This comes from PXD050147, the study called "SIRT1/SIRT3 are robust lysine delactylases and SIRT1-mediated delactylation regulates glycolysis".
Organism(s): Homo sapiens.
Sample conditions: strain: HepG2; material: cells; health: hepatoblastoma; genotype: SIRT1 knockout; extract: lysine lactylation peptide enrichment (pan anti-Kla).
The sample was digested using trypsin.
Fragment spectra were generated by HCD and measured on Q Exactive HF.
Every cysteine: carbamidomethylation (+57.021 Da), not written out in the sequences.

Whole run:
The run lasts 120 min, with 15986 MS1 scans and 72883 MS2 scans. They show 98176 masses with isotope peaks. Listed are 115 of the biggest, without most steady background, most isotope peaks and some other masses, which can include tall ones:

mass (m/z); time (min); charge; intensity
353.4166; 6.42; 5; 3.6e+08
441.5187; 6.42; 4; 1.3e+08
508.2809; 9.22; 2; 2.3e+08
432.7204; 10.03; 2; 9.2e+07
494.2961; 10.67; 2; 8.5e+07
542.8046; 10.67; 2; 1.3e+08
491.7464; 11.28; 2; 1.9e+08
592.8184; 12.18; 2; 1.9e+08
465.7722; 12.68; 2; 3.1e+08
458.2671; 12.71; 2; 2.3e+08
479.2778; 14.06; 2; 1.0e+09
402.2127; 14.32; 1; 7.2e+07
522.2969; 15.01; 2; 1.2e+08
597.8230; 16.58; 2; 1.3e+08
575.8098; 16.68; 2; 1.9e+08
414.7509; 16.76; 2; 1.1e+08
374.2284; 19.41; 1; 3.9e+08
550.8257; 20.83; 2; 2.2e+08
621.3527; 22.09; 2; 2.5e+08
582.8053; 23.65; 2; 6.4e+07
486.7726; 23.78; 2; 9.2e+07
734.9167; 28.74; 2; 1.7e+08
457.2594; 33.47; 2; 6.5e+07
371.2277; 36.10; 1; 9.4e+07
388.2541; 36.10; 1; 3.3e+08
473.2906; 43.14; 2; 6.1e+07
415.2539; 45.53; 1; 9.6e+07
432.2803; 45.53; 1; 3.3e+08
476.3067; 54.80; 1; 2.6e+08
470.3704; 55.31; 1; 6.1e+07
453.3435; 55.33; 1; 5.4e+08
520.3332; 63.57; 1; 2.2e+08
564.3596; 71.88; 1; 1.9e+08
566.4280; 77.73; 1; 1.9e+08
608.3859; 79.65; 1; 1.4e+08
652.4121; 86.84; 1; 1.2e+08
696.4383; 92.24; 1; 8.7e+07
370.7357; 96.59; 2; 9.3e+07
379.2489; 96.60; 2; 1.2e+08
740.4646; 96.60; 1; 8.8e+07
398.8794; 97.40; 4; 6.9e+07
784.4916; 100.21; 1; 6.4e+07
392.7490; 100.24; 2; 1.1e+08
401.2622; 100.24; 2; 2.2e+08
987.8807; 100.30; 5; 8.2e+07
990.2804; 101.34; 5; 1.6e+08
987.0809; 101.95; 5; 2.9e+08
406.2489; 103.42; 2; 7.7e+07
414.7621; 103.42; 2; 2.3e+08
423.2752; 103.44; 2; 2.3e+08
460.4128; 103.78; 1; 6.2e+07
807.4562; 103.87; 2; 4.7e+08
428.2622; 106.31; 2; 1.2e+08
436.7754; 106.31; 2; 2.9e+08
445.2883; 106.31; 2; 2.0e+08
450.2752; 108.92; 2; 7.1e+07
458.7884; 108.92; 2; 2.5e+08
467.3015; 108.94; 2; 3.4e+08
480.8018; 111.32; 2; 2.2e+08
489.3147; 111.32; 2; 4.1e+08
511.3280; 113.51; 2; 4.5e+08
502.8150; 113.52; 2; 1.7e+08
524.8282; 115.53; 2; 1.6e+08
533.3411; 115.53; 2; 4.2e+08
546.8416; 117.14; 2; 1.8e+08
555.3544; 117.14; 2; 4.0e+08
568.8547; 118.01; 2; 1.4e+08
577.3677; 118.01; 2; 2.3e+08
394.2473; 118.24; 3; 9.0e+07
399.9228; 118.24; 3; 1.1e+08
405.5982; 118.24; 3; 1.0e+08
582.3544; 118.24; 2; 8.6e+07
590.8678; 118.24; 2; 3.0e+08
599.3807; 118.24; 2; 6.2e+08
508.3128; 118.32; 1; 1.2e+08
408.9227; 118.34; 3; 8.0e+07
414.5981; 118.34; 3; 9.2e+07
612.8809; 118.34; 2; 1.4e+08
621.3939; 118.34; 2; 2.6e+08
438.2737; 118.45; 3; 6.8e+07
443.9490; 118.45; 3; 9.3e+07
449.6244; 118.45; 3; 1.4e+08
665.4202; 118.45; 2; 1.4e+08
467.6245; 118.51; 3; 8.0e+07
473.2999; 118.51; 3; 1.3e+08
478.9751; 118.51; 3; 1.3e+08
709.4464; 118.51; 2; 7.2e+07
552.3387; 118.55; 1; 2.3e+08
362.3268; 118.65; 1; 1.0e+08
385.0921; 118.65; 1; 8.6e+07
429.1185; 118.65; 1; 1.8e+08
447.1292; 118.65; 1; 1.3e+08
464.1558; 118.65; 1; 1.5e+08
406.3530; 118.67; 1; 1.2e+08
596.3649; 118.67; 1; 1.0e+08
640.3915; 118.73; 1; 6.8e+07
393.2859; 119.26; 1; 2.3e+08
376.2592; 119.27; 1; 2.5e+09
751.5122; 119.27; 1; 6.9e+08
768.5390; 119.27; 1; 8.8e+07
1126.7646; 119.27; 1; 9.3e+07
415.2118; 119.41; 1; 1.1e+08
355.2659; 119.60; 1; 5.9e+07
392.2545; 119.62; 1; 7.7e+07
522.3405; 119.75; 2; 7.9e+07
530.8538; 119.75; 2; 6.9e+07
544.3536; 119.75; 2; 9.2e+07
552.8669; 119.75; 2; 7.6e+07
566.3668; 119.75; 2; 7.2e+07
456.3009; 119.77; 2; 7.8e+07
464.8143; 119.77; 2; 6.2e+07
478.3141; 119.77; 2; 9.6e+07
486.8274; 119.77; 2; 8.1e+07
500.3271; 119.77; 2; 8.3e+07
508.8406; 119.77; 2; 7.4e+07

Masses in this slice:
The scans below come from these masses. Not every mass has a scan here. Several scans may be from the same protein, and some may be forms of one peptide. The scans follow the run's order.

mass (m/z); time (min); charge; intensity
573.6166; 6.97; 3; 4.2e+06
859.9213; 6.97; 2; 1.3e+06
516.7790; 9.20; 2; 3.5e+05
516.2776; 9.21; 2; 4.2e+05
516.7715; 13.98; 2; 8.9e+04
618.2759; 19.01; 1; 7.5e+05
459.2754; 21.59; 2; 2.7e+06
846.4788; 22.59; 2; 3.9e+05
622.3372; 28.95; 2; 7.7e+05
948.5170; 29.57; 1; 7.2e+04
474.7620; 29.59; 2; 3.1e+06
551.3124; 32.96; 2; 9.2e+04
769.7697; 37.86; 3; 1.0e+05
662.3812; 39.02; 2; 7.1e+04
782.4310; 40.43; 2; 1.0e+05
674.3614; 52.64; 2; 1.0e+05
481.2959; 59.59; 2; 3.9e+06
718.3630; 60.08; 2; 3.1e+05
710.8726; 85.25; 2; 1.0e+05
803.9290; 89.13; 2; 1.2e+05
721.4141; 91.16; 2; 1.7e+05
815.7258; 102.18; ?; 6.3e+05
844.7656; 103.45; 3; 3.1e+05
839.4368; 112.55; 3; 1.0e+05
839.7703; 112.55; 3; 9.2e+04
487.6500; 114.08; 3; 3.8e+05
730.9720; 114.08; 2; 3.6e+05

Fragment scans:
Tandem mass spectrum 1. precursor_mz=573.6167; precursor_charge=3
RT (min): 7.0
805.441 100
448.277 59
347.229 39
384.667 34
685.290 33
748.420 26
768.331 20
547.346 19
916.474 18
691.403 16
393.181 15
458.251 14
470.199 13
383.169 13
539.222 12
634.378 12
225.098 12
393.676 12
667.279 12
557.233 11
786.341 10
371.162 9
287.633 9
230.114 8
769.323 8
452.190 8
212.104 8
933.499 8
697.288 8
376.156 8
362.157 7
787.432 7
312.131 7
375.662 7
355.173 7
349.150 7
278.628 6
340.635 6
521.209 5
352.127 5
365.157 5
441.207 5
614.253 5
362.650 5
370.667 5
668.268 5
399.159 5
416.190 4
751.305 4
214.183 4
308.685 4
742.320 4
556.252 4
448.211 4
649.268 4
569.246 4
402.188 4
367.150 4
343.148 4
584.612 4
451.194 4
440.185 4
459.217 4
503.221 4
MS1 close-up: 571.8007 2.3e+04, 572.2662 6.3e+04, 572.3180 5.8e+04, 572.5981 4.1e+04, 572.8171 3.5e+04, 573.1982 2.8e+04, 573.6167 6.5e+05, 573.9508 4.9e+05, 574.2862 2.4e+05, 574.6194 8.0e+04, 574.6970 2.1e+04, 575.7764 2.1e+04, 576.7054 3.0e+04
Marked peaks: internal QT-H2O (212.10); internal SH (225.10); internal QT (230.11); y5-H2O++ (308.69); internal SSH (312.13); b7++ (343.15); y2+ (347.23); a4+ (355.17); b4-H2O+ (365.16); b4+ (383.17); b8-H2O++ (384.67); b8++ (393.68); y3+ (448.28); b5-H2O+ (452.19); y9-H2O++ (458.25); b5+ (470.20); b6-H2O+ (539.22); y4+ (547.35); b6+ (557.23); y5+ (634.38); b7-H2O+ (667.28); b7-NH3+ (668.27); b7+ (685.29); y6+ (691.40); y7+ (748.42); b8-H2O+ (768.33); b8+ (786.34); y8-H2O+ (787.43); y8+ (805.44); y9-NH3+ (916.47); y9+ (933.50)
Assignment: ASSHSSQTQGGGSVTK[Lactyl]K (75%)
From: Prelamin-A/C (LMNA, P02545), if the peptide is right

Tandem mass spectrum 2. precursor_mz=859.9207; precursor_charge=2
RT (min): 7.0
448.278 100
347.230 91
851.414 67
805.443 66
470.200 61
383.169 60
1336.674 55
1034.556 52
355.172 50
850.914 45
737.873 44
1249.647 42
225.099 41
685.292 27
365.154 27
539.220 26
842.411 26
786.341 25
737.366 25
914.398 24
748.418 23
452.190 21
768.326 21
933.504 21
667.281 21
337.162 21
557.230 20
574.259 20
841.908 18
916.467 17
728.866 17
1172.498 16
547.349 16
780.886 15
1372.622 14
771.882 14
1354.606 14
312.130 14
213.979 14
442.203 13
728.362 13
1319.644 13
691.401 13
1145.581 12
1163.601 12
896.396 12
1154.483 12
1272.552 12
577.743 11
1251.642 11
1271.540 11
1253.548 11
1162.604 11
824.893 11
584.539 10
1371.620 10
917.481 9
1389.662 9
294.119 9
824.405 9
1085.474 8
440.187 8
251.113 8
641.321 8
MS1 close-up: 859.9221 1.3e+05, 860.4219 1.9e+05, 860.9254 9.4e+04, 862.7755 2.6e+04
Marked peaks: internal SH (225.10); internal SSH-H2O (294.12); internal SSH (312.13); y2+ (347.23); a4+ (355.17); b4-H2O+ (365.15); b4+ (383.17); internal HSSQ (440.19); a5+ (442.20); y3+ (448.28); b5-H2O+ (452.19); b5+ (470.20); b6-H2O+ (539.22); y4+ (547.35); b6+ (557.23); b13-H2O++ (577.74); b7-H2O+ (667.28); b7+ (685.29); y6+ (691.40); y14-H2O++ (728.36); y14-H2O++ isotope (728.87); y14++ (737.37); y14++ isotope (737.87); y7+ (748.42); b8-H2O+ (768.33); y15-H2O++ (771.88); y15++ (780.89); b8+ (786.34); y8+ (805.44); y16++ (824.41); precursor-H2O++ (850.91); precursor-NH3++ (851.41); b9-H2O+ (896.40); b9+ (914.40); y9-NH3+ (916.47); y9+ (933.50); y10+ (1034.56); b12+ (1085.47); y11-NH3+ (1145.58); b13-H2O+ (1154.48); y11+ (1162.60); y11+ isotope (1163.60); b13+ (1172.50); y12+ (1249.65); b14-H2O+ (1253.55); y13-NH3+ (1319.64); y13+ (1336.67); b15-H2O+ (1354.61); b15+ (1372.62)
Assignment: ASSHSSQTQGGGSVTK[Lactyl]K (75%)
From: Prelamin-A/C (LMNA, P02545), if the peptide is right

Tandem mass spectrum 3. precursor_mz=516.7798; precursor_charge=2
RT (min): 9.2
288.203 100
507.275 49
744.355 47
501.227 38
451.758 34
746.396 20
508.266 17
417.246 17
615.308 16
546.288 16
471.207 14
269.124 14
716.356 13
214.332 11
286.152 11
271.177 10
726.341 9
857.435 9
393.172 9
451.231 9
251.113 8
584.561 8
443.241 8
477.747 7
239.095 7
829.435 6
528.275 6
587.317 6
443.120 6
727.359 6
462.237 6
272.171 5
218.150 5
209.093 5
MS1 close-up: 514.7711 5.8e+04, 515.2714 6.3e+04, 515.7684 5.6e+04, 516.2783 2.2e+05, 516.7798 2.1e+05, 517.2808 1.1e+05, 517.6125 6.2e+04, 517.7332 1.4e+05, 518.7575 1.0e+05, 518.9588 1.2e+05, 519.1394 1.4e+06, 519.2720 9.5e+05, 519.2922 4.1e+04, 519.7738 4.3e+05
Marked peaks: b2-NH3+ (269.12); y2-NH3+ (271.18); b2+ (286.15); y2+ (288.20); y3+ (417.25); y6-NH3++ (443.24); y6++ (451.76); precursor-H2O++ (507.28); y4-H2O+ (528.28); y4+ (546.29); a4+ (587.32); b4+ (615.31); a5+ (716.36); b5-H2O+ (726.34); b5+ (744.36); y5+ (746.40); b6+ (857.44)
Assignment: ERK[Lactyl]EELR as its M+1 isotope (80%) / ERK[Lactyl]EEIR as its M+1 isotope (10%)
Leucine and isoleucine cannot be told apart here.
From: U1 small nuclear ribonucleoprotein 70 kDa (SNRNP70, P08621) (or a close relative)

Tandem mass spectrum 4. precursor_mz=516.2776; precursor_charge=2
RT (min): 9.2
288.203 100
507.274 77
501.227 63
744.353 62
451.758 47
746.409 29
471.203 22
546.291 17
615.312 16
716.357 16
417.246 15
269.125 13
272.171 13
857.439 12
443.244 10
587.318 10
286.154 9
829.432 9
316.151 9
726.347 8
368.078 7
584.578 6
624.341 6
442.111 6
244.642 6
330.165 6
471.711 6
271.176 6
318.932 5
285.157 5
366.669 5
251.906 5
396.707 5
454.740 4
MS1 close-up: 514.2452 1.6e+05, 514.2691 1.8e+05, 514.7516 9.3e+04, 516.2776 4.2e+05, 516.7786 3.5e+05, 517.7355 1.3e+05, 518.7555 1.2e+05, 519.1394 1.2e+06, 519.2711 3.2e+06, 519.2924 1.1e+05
Marked peaks: b2-NH3+ (269.13); y2-NH3+ (271.18); b2+ (286.15); y2+ (288.20); internal K[Lactyl]E (330.17); y3+ (417.25); y6-NH3++ (443.24); y6++ (451.76); precursor-H2O++ (507.27); y4+ (546.29); a4+ (587.32); b4+ (615.31); a5+ (716.36); b5-H2O+ (726.35); b5+ (744.35); y5+ (746.41); b6+ (857.44)
Assignment: ERK[Lactyl]EELR (70%) / ERK[Lactyl]EEIR (5%)
Leucine and isoleucine cannot be told apart here.
From: U1 small nuclear ribonucleoprotein 70 kDa (SNRNP70, P08621) (or a close relative), if the peptide is right

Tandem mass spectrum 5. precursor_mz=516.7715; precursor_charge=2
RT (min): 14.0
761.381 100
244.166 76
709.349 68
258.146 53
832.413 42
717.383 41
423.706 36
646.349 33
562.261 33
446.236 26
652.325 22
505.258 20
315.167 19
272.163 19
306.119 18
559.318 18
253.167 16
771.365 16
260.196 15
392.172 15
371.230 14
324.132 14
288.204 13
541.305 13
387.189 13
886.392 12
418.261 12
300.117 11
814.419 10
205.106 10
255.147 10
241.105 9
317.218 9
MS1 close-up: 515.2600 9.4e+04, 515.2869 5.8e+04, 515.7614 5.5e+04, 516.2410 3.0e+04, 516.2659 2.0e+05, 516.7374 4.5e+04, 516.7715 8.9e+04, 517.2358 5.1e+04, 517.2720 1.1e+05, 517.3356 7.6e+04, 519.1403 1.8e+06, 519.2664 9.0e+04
Marked peaks: a2+ (244.17); y2-NH3+ (255.15); b2+ (272.16); y6-NH3++ (315.17); b3+ (387.19); y4+ (446.24); y5-H2O+ (541.31); y5+ (559.32); y6+ (646.35); b7+ (761.38); y8-H2O+ (814.42); y8+ (832.41)
Assignment: K[Lactyl]ADSLSSPR (90%)
From: Bridge-like lipid transfer protein family member 3A (BLTP3A, Q6BDS2)

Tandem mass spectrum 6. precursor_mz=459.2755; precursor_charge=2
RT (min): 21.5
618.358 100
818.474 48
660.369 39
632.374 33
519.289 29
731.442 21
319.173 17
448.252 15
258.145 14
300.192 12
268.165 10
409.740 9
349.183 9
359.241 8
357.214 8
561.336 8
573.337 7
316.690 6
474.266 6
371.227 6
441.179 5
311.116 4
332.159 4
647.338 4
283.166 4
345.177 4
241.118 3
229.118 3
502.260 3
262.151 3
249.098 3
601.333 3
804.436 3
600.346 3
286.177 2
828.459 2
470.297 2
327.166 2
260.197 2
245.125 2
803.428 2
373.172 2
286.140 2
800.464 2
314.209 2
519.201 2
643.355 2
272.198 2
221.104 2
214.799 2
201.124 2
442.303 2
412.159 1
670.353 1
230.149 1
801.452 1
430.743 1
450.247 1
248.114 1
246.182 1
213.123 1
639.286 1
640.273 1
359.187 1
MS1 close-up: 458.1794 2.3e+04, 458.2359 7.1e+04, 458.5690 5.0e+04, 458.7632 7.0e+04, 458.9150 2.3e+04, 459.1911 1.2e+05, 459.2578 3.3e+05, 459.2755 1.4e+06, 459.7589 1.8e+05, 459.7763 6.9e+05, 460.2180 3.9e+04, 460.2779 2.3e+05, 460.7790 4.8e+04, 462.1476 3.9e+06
Marked peaks: internal K[Lactyl]G-CO (230.15); y2-NH3+ (245.13); internal K[Lactyl]G (258.15); y2+ (262.15); a2+ (272.20); b2-NH3+ (283.17); b2+ (300.19); y3-NH3+ (332.16); y3+ (349.18); b3+ (357.21); internal K[Lactyl]GL (371.23); y7++ (409.74); a4+ (442.30); y4+ (448.25); b4+ (470.30); y5+ (561.34); y6-H2O+ (600.35); y6-NH3+ (601.33); y6+ (618.36); y7-H2O+ (800.46); y7-NH3+ (801.45); y7+ (818.47)
Assignment: VK[Lactyl]GLVSSR (90%)
From: COP9 signalosome complex subunit 7b (COPS7B, Q9H9Q2)

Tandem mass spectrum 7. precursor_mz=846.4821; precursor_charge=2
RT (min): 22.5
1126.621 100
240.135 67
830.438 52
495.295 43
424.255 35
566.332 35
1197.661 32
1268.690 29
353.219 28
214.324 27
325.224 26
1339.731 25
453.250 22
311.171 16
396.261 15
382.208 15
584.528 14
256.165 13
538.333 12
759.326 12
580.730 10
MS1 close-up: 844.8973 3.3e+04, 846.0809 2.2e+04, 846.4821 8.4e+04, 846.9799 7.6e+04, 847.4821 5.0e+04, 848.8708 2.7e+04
Marked peaks: b3+ (240.14); internal AAL (256.17); internal AAAP (311.17); a4+ (325.22); b4+ (353.22); a5+ (396.26); b5+ (424.26); b6+ (495.30); a7+ (538.33); b7+ (566.33); y9+ (830.44); y12+ (1126.62); y13+ (1197.66); y14+ (1268.69); y15+ (1339.73)
Assignment: PAALAAAPAKPGGAGGSK[Lactyl]K (40%)
From: Cullin-4A (CUL4A, Q13619), if the peptide is right

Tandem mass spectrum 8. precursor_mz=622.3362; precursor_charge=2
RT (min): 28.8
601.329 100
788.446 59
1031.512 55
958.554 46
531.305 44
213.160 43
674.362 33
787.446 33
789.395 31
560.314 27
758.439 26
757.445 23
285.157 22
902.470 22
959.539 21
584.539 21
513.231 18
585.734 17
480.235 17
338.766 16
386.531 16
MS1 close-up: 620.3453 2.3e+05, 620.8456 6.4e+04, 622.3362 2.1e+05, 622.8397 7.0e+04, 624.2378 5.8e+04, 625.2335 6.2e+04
Marked peaks: b2+ (213.16); y4+ (560.31); y5+ (674.36); y7+ (902.47); y8+ (1031.51)
Assignment: LVEIDNGK[Lactyl]QR (75%)
From: Prelamin-A/C (LMNA, P02545), if the peptide is right

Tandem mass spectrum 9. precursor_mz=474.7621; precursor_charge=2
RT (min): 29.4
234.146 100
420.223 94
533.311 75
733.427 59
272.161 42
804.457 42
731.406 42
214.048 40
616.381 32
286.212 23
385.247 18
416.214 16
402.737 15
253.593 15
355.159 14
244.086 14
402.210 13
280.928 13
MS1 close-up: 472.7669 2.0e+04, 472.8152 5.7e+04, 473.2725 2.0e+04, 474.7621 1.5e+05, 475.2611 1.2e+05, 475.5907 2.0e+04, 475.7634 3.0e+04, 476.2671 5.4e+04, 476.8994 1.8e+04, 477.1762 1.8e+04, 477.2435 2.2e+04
Marked peaks: y2+ (234.15); internal AK[Lactyl] (272.16); internal AK[Lactyl]I (385.25); y3-H2O+ (402.21); y6++ (402.74); b4+ (416.21); y3+ (420.22); y4+ (533.31); y5+ (733.43); y6+ (804.46)
Assignment: GSAK[Lactyl]IWSK (90%)
From: COP9 signalosome complex subunit 7a (COPS7A, Q9UBW8)

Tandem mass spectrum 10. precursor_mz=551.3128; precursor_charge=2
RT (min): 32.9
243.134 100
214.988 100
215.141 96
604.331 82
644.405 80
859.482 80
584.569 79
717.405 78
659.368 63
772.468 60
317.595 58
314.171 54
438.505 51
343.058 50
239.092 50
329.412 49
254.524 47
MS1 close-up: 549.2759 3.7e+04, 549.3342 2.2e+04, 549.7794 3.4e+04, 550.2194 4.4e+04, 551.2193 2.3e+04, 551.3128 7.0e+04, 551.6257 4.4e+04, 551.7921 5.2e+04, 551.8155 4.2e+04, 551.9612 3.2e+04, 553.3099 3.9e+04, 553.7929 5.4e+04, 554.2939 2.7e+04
Marked peaks: a2+ (215.14); b2+ (243.13); b3+ (314.17); y5+ (604.33); y6+ (717.41); y8+ (859.48)
Assignment: LEAALGEAK[Lactyl]K (35%)
From: Prelamin-A/C (LMNA, P02545), if the peptide is right

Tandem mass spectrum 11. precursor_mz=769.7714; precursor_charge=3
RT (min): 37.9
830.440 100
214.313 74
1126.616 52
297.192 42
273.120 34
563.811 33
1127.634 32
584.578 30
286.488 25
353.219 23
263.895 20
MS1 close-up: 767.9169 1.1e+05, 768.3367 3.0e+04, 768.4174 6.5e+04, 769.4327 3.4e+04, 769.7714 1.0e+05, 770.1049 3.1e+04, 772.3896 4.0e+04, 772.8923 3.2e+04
Marked peaks: b3+ (273.12); internal KPA (297.19); internal PAAL (353.22); y12++ (563.81); y9+ (830.44); y12+ (1126.62)
Assignment: TNGLTKPAALAAAPAKPGGAGGSK[Lactyl]K as its M+1 isotope (35%)
From: Cullin-4A (CUL4A, Q13619), if the peptide is right

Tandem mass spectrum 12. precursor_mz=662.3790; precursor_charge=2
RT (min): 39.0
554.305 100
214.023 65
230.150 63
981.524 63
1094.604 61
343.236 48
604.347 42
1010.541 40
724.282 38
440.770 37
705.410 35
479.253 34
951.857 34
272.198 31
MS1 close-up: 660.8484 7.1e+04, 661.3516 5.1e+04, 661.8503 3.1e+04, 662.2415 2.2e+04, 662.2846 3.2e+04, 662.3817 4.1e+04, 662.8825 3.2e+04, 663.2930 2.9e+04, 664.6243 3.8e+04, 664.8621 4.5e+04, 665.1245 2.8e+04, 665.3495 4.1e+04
Marked peaks: b2+ (230.15); b3+ (343.24); y6+ (705.41); y8+ (981.52); y9+ (1094.60)
Assignment: TKIEFVTGTK[Lactyl]K (35%)
From: SAP30-binding protein (SAP30BP, Q9UHR5), if the peptide is right

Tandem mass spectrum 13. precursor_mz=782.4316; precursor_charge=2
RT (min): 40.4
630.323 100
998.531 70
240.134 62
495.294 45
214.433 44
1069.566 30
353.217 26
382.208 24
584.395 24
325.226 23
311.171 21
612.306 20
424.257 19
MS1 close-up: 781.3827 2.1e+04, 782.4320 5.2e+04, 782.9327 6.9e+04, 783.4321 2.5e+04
Marked peaks: b3+ (240.13); internal AAAP (311.17); a4+ (325.23); b4+ (353.22); b5+ (424.26); b6+ (495.29); y8-H2O+ (612.31); y8+ (630.32); y11+ (998.53); y12+ (1069.57)
Assignment: PAALAAAPAK[Lactyl]PGGAGGSK (40%)
From: Cullin-4A (CUL4A, Q13619), if the peptide is right

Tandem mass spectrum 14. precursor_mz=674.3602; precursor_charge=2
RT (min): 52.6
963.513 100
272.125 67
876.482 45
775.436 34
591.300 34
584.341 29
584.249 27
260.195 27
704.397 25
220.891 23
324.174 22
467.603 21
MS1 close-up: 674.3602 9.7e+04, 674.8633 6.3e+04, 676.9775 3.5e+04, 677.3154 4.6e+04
Marked peaks: b3+ (272.13); y5+ (704.40); y6+ (775.44); y7+ (876.48); y8+ (963.51)
Assignment: EAALSTALSEK[Lactyl]R (70%)
From: Prelamin-A/C (LMNA, P02545), if the peptide is right

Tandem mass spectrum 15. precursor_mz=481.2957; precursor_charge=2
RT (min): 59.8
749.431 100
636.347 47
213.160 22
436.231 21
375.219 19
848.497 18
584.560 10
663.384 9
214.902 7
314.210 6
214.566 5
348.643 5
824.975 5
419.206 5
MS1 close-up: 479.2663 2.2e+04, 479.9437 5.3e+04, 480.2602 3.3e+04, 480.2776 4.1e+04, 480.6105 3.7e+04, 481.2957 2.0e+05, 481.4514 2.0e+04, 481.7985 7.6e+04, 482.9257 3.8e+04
Marked peaks: b2+ (213.16); internal IK[Lactyl] (314.21); y5++ (375.22); y3-NH3+ (419.21); y3+ (436.23); y4+ (636.35); y5+ (749.43); y6+ (848.50)
Assignment: LVIK[Lactyl]NFR (75%)
From: Cullin-4A (CUL4A, Q13619), if the peptide is right

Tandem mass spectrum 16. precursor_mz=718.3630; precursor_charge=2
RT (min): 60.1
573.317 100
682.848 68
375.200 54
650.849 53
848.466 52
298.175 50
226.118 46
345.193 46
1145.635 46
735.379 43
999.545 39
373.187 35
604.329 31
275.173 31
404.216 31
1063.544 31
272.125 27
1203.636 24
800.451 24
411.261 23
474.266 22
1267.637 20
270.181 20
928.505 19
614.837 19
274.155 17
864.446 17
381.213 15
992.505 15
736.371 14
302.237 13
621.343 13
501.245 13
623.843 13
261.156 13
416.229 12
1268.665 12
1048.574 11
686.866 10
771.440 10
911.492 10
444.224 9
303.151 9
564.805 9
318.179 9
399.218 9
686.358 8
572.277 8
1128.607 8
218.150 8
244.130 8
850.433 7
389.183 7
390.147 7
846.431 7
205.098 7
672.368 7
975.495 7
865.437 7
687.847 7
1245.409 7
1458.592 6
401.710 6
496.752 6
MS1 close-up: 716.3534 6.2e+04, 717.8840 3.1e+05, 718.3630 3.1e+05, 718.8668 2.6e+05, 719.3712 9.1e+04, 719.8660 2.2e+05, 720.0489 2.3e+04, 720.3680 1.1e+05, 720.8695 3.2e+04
Marked peaks: y2+ (218.15); b3+ (226.12); y3+ (275.17); a4+ (345.19); b4+ (373.19); internal QM[Oxidation]L (389.18); y4+ (404.22); a5+ (416.23); b5+ (444.22); y8++ (496.75); internal PGFAQ (501.25); b6+ (572.28); y5+ (604.33); y12-CH4SO++ (650.85); y12++ (682.85); y7-CH4SO+ (800.45); y7-H2O+ (846.43); y7+ (864.45); y8-CH4SO+ (928.51); y8+ (992.51); y9-CH4SO+ (999.55); y9+ (1063.54); y11-CH4SO+ (1203.64); y11+ (1267.64)
Assignment: APGFAQM[Oxidation]LK[Lactyl]EGAK (75%)
From: T-complex protein 1 subunit theta (CCT8, P50990), if the peptide is right

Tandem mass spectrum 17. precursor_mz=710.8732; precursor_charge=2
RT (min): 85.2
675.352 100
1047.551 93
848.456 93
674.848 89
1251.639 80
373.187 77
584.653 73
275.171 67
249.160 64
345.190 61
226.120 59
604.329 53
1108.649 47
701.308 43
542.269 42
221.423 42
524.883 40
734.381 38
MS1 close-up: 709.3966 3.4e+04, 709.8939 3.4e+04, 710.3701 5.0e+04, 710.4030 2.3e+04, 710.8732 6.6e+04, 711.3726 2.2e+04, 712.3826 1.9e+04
Marked peaks: b3+ (226.12); y3+ (275.17); a4+ (345.19); b4+ (373.19); y5+ (604.33); y12++ (674.85); y12++ isotope (675.35); y7+ (848.46); y9+ (1047.55); y11+ (1251.64)
Assignment: APGFAQMLK[Lactyl]EGAK as its M+1 isotope (85%)
From: T-complex protein 1 subunit theta (CCT8, P50990)

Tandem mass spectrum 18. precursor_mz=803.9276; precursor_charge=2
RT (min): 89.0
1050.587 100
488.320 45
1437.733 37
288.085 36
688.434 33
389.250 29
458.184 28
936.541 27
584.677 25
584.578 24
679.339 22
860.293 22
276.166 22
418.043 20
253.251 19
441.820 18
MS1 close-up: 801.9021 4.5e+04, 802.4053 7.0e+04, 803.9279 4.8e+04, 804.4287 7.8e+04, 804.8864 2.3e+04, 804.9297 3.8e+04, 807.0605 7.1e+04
Marked peaks: y2+ (276.17); y3+ (389.25); b5+ (458.18); y4+ (488.32); y5+ (688.43); y7+ (936.54); y8+ (1050.59)
Assignment: AVDDGVNTFK[Lactyl]VLTR (75%)
From: T-complex protein 1 subunit theta (CCT8, P50990), if the peptide is right

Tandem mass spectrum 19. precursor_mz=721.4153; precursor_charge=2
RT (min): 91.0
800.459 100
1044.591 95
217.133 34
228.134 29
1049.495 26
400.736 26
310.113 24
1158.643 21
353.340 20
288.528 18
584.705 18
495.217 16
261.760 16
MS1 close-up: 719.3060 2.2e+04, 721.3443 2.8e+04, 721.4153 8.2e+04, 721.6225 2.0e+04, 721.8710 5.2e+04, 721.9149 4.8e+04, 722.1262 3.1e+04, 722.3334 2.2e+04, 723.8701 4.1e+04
Marked peaks: internal IN (228.13); y7++ (400.74); y7+ (800.46); y9+ (1044.59); y10+ (1158.64)
Assignment: GIINPFPASK[Lactyl]GIR (35%)
From: Kinesin-like protein KIF21A (KIF21A, Q7Z4S6), if the peptide is right

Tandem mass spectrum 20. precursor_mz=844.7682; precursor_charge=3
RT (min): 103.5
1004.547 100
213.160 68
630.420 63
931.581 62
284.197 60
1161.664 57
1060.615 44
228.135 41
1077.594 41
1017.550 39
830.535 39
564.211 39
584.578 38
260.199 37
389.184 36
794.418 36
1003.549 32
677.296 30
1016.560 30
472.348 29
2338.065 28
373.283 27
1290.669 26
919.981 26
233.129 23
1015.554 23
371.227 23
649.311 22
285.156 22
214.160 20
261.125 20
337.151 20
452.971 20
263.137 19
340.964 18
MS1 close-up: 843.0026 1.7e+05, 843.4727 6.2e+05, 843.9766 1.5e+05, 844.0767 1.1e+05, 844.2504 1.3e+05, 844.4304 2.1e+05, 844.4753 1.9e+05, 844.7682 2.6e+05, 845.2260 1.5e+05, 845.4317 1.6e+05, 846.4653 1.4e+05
Marked peaks: y2+ (260.20); b3+ (284.20); internal GTVL (371.23); y3+ (373.28); y4+ (472.35); internal PFDGM[Oxidation] (564.21); y6+ (630.42); internal PFDGM[Oxidation]I (677.30); y7+ (830.54); y8+ (931.58); y9+ (1060.62); y10+ (1161.66)
Assignment: IAVYSCPFDGM[Oxidation]ITETK[Lactyl]GTVLIK as its M+1 isotope (40%)
From: T-complex protein 1 subunit theta (CCT8, P50990), if the peptide is right

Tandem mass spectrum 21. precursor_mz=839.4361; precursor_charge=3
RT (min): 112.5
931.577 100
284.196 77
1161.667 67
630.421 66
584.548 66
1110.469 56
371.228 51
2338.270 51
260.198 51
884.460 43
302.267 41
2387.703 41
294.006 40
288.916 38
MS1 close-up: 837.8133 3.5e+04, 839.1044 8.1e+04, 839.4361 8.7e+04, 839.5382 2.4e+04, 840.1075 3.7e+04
Marked peaks: y2+ (260.20); b3+ (284.20); internal GTVL (371.23); y6+ (630.42); y8+ (931.58); y10+ (1161.67)
Assignment: IAVYSCPFDGMITETK[Lactyl]GTVLIK as its M+1 isotope (40%)
From: T-complex protein 1 subunit theta (CCT8, P50990), if the peptide is right

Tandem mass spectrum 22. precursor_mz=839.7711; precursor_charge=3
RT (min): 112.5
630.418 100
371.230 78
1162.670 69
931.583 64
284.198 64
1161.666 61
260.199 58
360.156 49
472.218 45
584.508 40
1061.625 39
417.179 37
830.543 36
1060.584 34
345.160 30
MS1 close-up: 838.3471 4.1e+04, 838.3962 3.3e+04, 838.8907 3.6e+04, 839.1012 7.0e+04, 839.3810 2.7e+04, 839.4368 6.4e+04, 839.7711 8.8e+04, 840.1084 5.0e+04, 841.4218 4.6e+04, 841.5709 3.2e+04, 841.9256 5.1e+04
Marked peaks: y2+ (260.20); b3+ (284.20); internal PFD (360.16); internal GTVL (371.23); internal PFDG (417.18); y6+ (630.42); y7+ (830.54); y8+ (931.58); y10+ (1161.67); y10+ isotope (1162.67)
Assignment: IAVYSCPFDGMITETK[Lactyl]GTVLIK as its M+2 isotope (40%)
From: T-complex protein 1 subunit theta (CCT8, P50990), if the peptide is right

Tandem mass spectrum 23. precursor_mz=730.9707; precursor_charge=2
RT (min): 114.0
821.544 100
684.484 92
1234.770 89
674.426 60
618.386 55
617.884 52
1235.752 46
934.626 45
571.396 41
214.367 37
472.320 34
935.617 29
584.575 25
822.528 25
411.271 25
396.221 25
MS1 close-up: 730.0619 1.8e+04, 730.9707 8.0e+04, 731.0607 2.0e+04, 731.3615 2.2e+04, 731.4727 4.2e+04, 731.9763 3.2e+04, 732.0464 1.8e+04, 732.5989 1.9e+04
Marked peaks: y7++ (411.27); y4+ (472.32); y5+ (571.40); y12++ (617.88); y12++ isotope (618.39); y13++ (674.43); y6+ (684.48); y7+ (821.54); y8+ (934.63); y12+ (1234.77)
Assignment: ILGGSVLHLVLALR (99%)
From: Ubiquitin-like protein NEDD8 (NEDD8, Q15843)

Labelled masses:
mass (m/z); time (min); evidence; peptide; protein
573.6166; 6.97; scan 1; ASSHSSQTQGGGSVTK[Lactyl]K (uncertain); LMNA, if the peptide is right
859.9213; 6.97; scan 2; ASSHSSQTQGGGSVTK[Lactyl]K (uncertain); LMNA, if the peptide is right
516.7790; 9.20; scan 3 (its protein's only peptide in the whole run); ERK[Lactyl]EELR as its M+1 isotope (I or L uncertain); SNRNP70 (or a close relative) (rests on one peptide)
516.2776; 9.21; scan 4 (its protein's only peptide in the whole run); ERK[Lactyl]EELR (uncertain); SNRNP70 (or a close relative), if the peptide is right (rests on one peptide)
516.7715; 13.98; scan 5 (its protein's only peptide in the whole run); K[Lactyl]ADSLSSPR; BLTP3A (rests on one peptide)
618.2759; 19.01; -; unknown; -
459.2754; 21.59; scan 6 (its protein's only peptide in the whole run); VK[Lactyl]GLVSSR; COPS7B (rests on one peptide)
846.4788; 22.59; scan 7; PAALAAAPAKPGGAGGSK[Lactyl]K (only a guess); CUL4A, if the peptide is right
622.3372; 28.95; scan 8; LVEIDNGK[Lactyl]QR (uncertain); LMNA, if the peptide is right
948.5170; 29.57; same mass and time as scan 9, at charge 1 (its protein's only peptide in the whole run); GSAK[Lactyl]IWSK; COPS7A (rests on one peptide)
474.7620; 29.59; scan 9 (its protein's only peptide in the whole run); GSAK[Lactyl]IWSK; COPS7A (rests on one peptide)
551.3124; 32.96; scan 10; LEAALGEAK[Lactyl]K (only a guess); LMNA, if the peptide is right
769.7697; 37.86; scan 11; TNGLTKPAALAAAPAKPGGAGGSK[Lactyl]K as its M+1 isotope (only a guess); CUL4A, if the peptide is right
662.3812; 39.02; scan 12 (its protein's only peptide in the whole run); TKIEFVTGTK[Lactyl]K (only a guess); SAP30BP, if the peptide is right (rests on one peptide)
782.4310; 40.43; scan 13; PAALAAAPAK[Lactyl]PGGAGGSK (only a guess); CUL4A, if the peptide is right
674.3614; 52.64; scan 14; EAALSTALSEK[Lactyl]R (uncertain); LMNA, if the peptide is right
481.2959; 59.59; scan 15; LVIK[Lactyl]NFR (uncertain); CUL4A, if the peptide is right
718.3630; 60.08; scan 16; APGFAQM[Oxidation]LK[Lactyl]EGAK (uncertain); CCT8, if the peptide is right
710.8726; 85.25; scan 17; APGFAQMLK[Lactyl]EGAK as its M+1 isotope; CCT8
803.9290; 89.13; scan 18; AVDDGVNTFK[Lactyl]VLTR (uncertain); CCT8, if the peptide is right
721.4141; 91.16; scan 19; GIINPFPASK[Lactyl]GIR (only a guess); KIF21A, if the peptide is right
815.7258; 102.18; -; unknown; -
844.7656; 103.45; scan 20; IAVYSCPFDGM[Oxidation]ITETK[Lactyl]GTVLIK as its M+1 isotope (only a guess); CCT8, if the peptide is right
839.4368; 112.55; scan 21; IAVYSCPFDGMITETK[Lactyl]GTVLIK as its M+1 isotope (only a guess); CCT8, if the peptide is right
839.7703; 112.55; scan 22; IAVYSCPFDGMITETK[Lactyl]GTVLIK as its M+2 isotope (only a guess); CCT8, if the peptide is right
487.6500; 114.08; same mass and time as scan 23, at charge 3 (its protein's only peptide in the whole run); ILGGSVLHLVLALR; NEDD8 (rests on one peptide)
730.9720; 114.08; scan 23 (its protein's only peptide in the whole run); ILGGSVLHLVLALR; NEDD8 (rests on one peptide)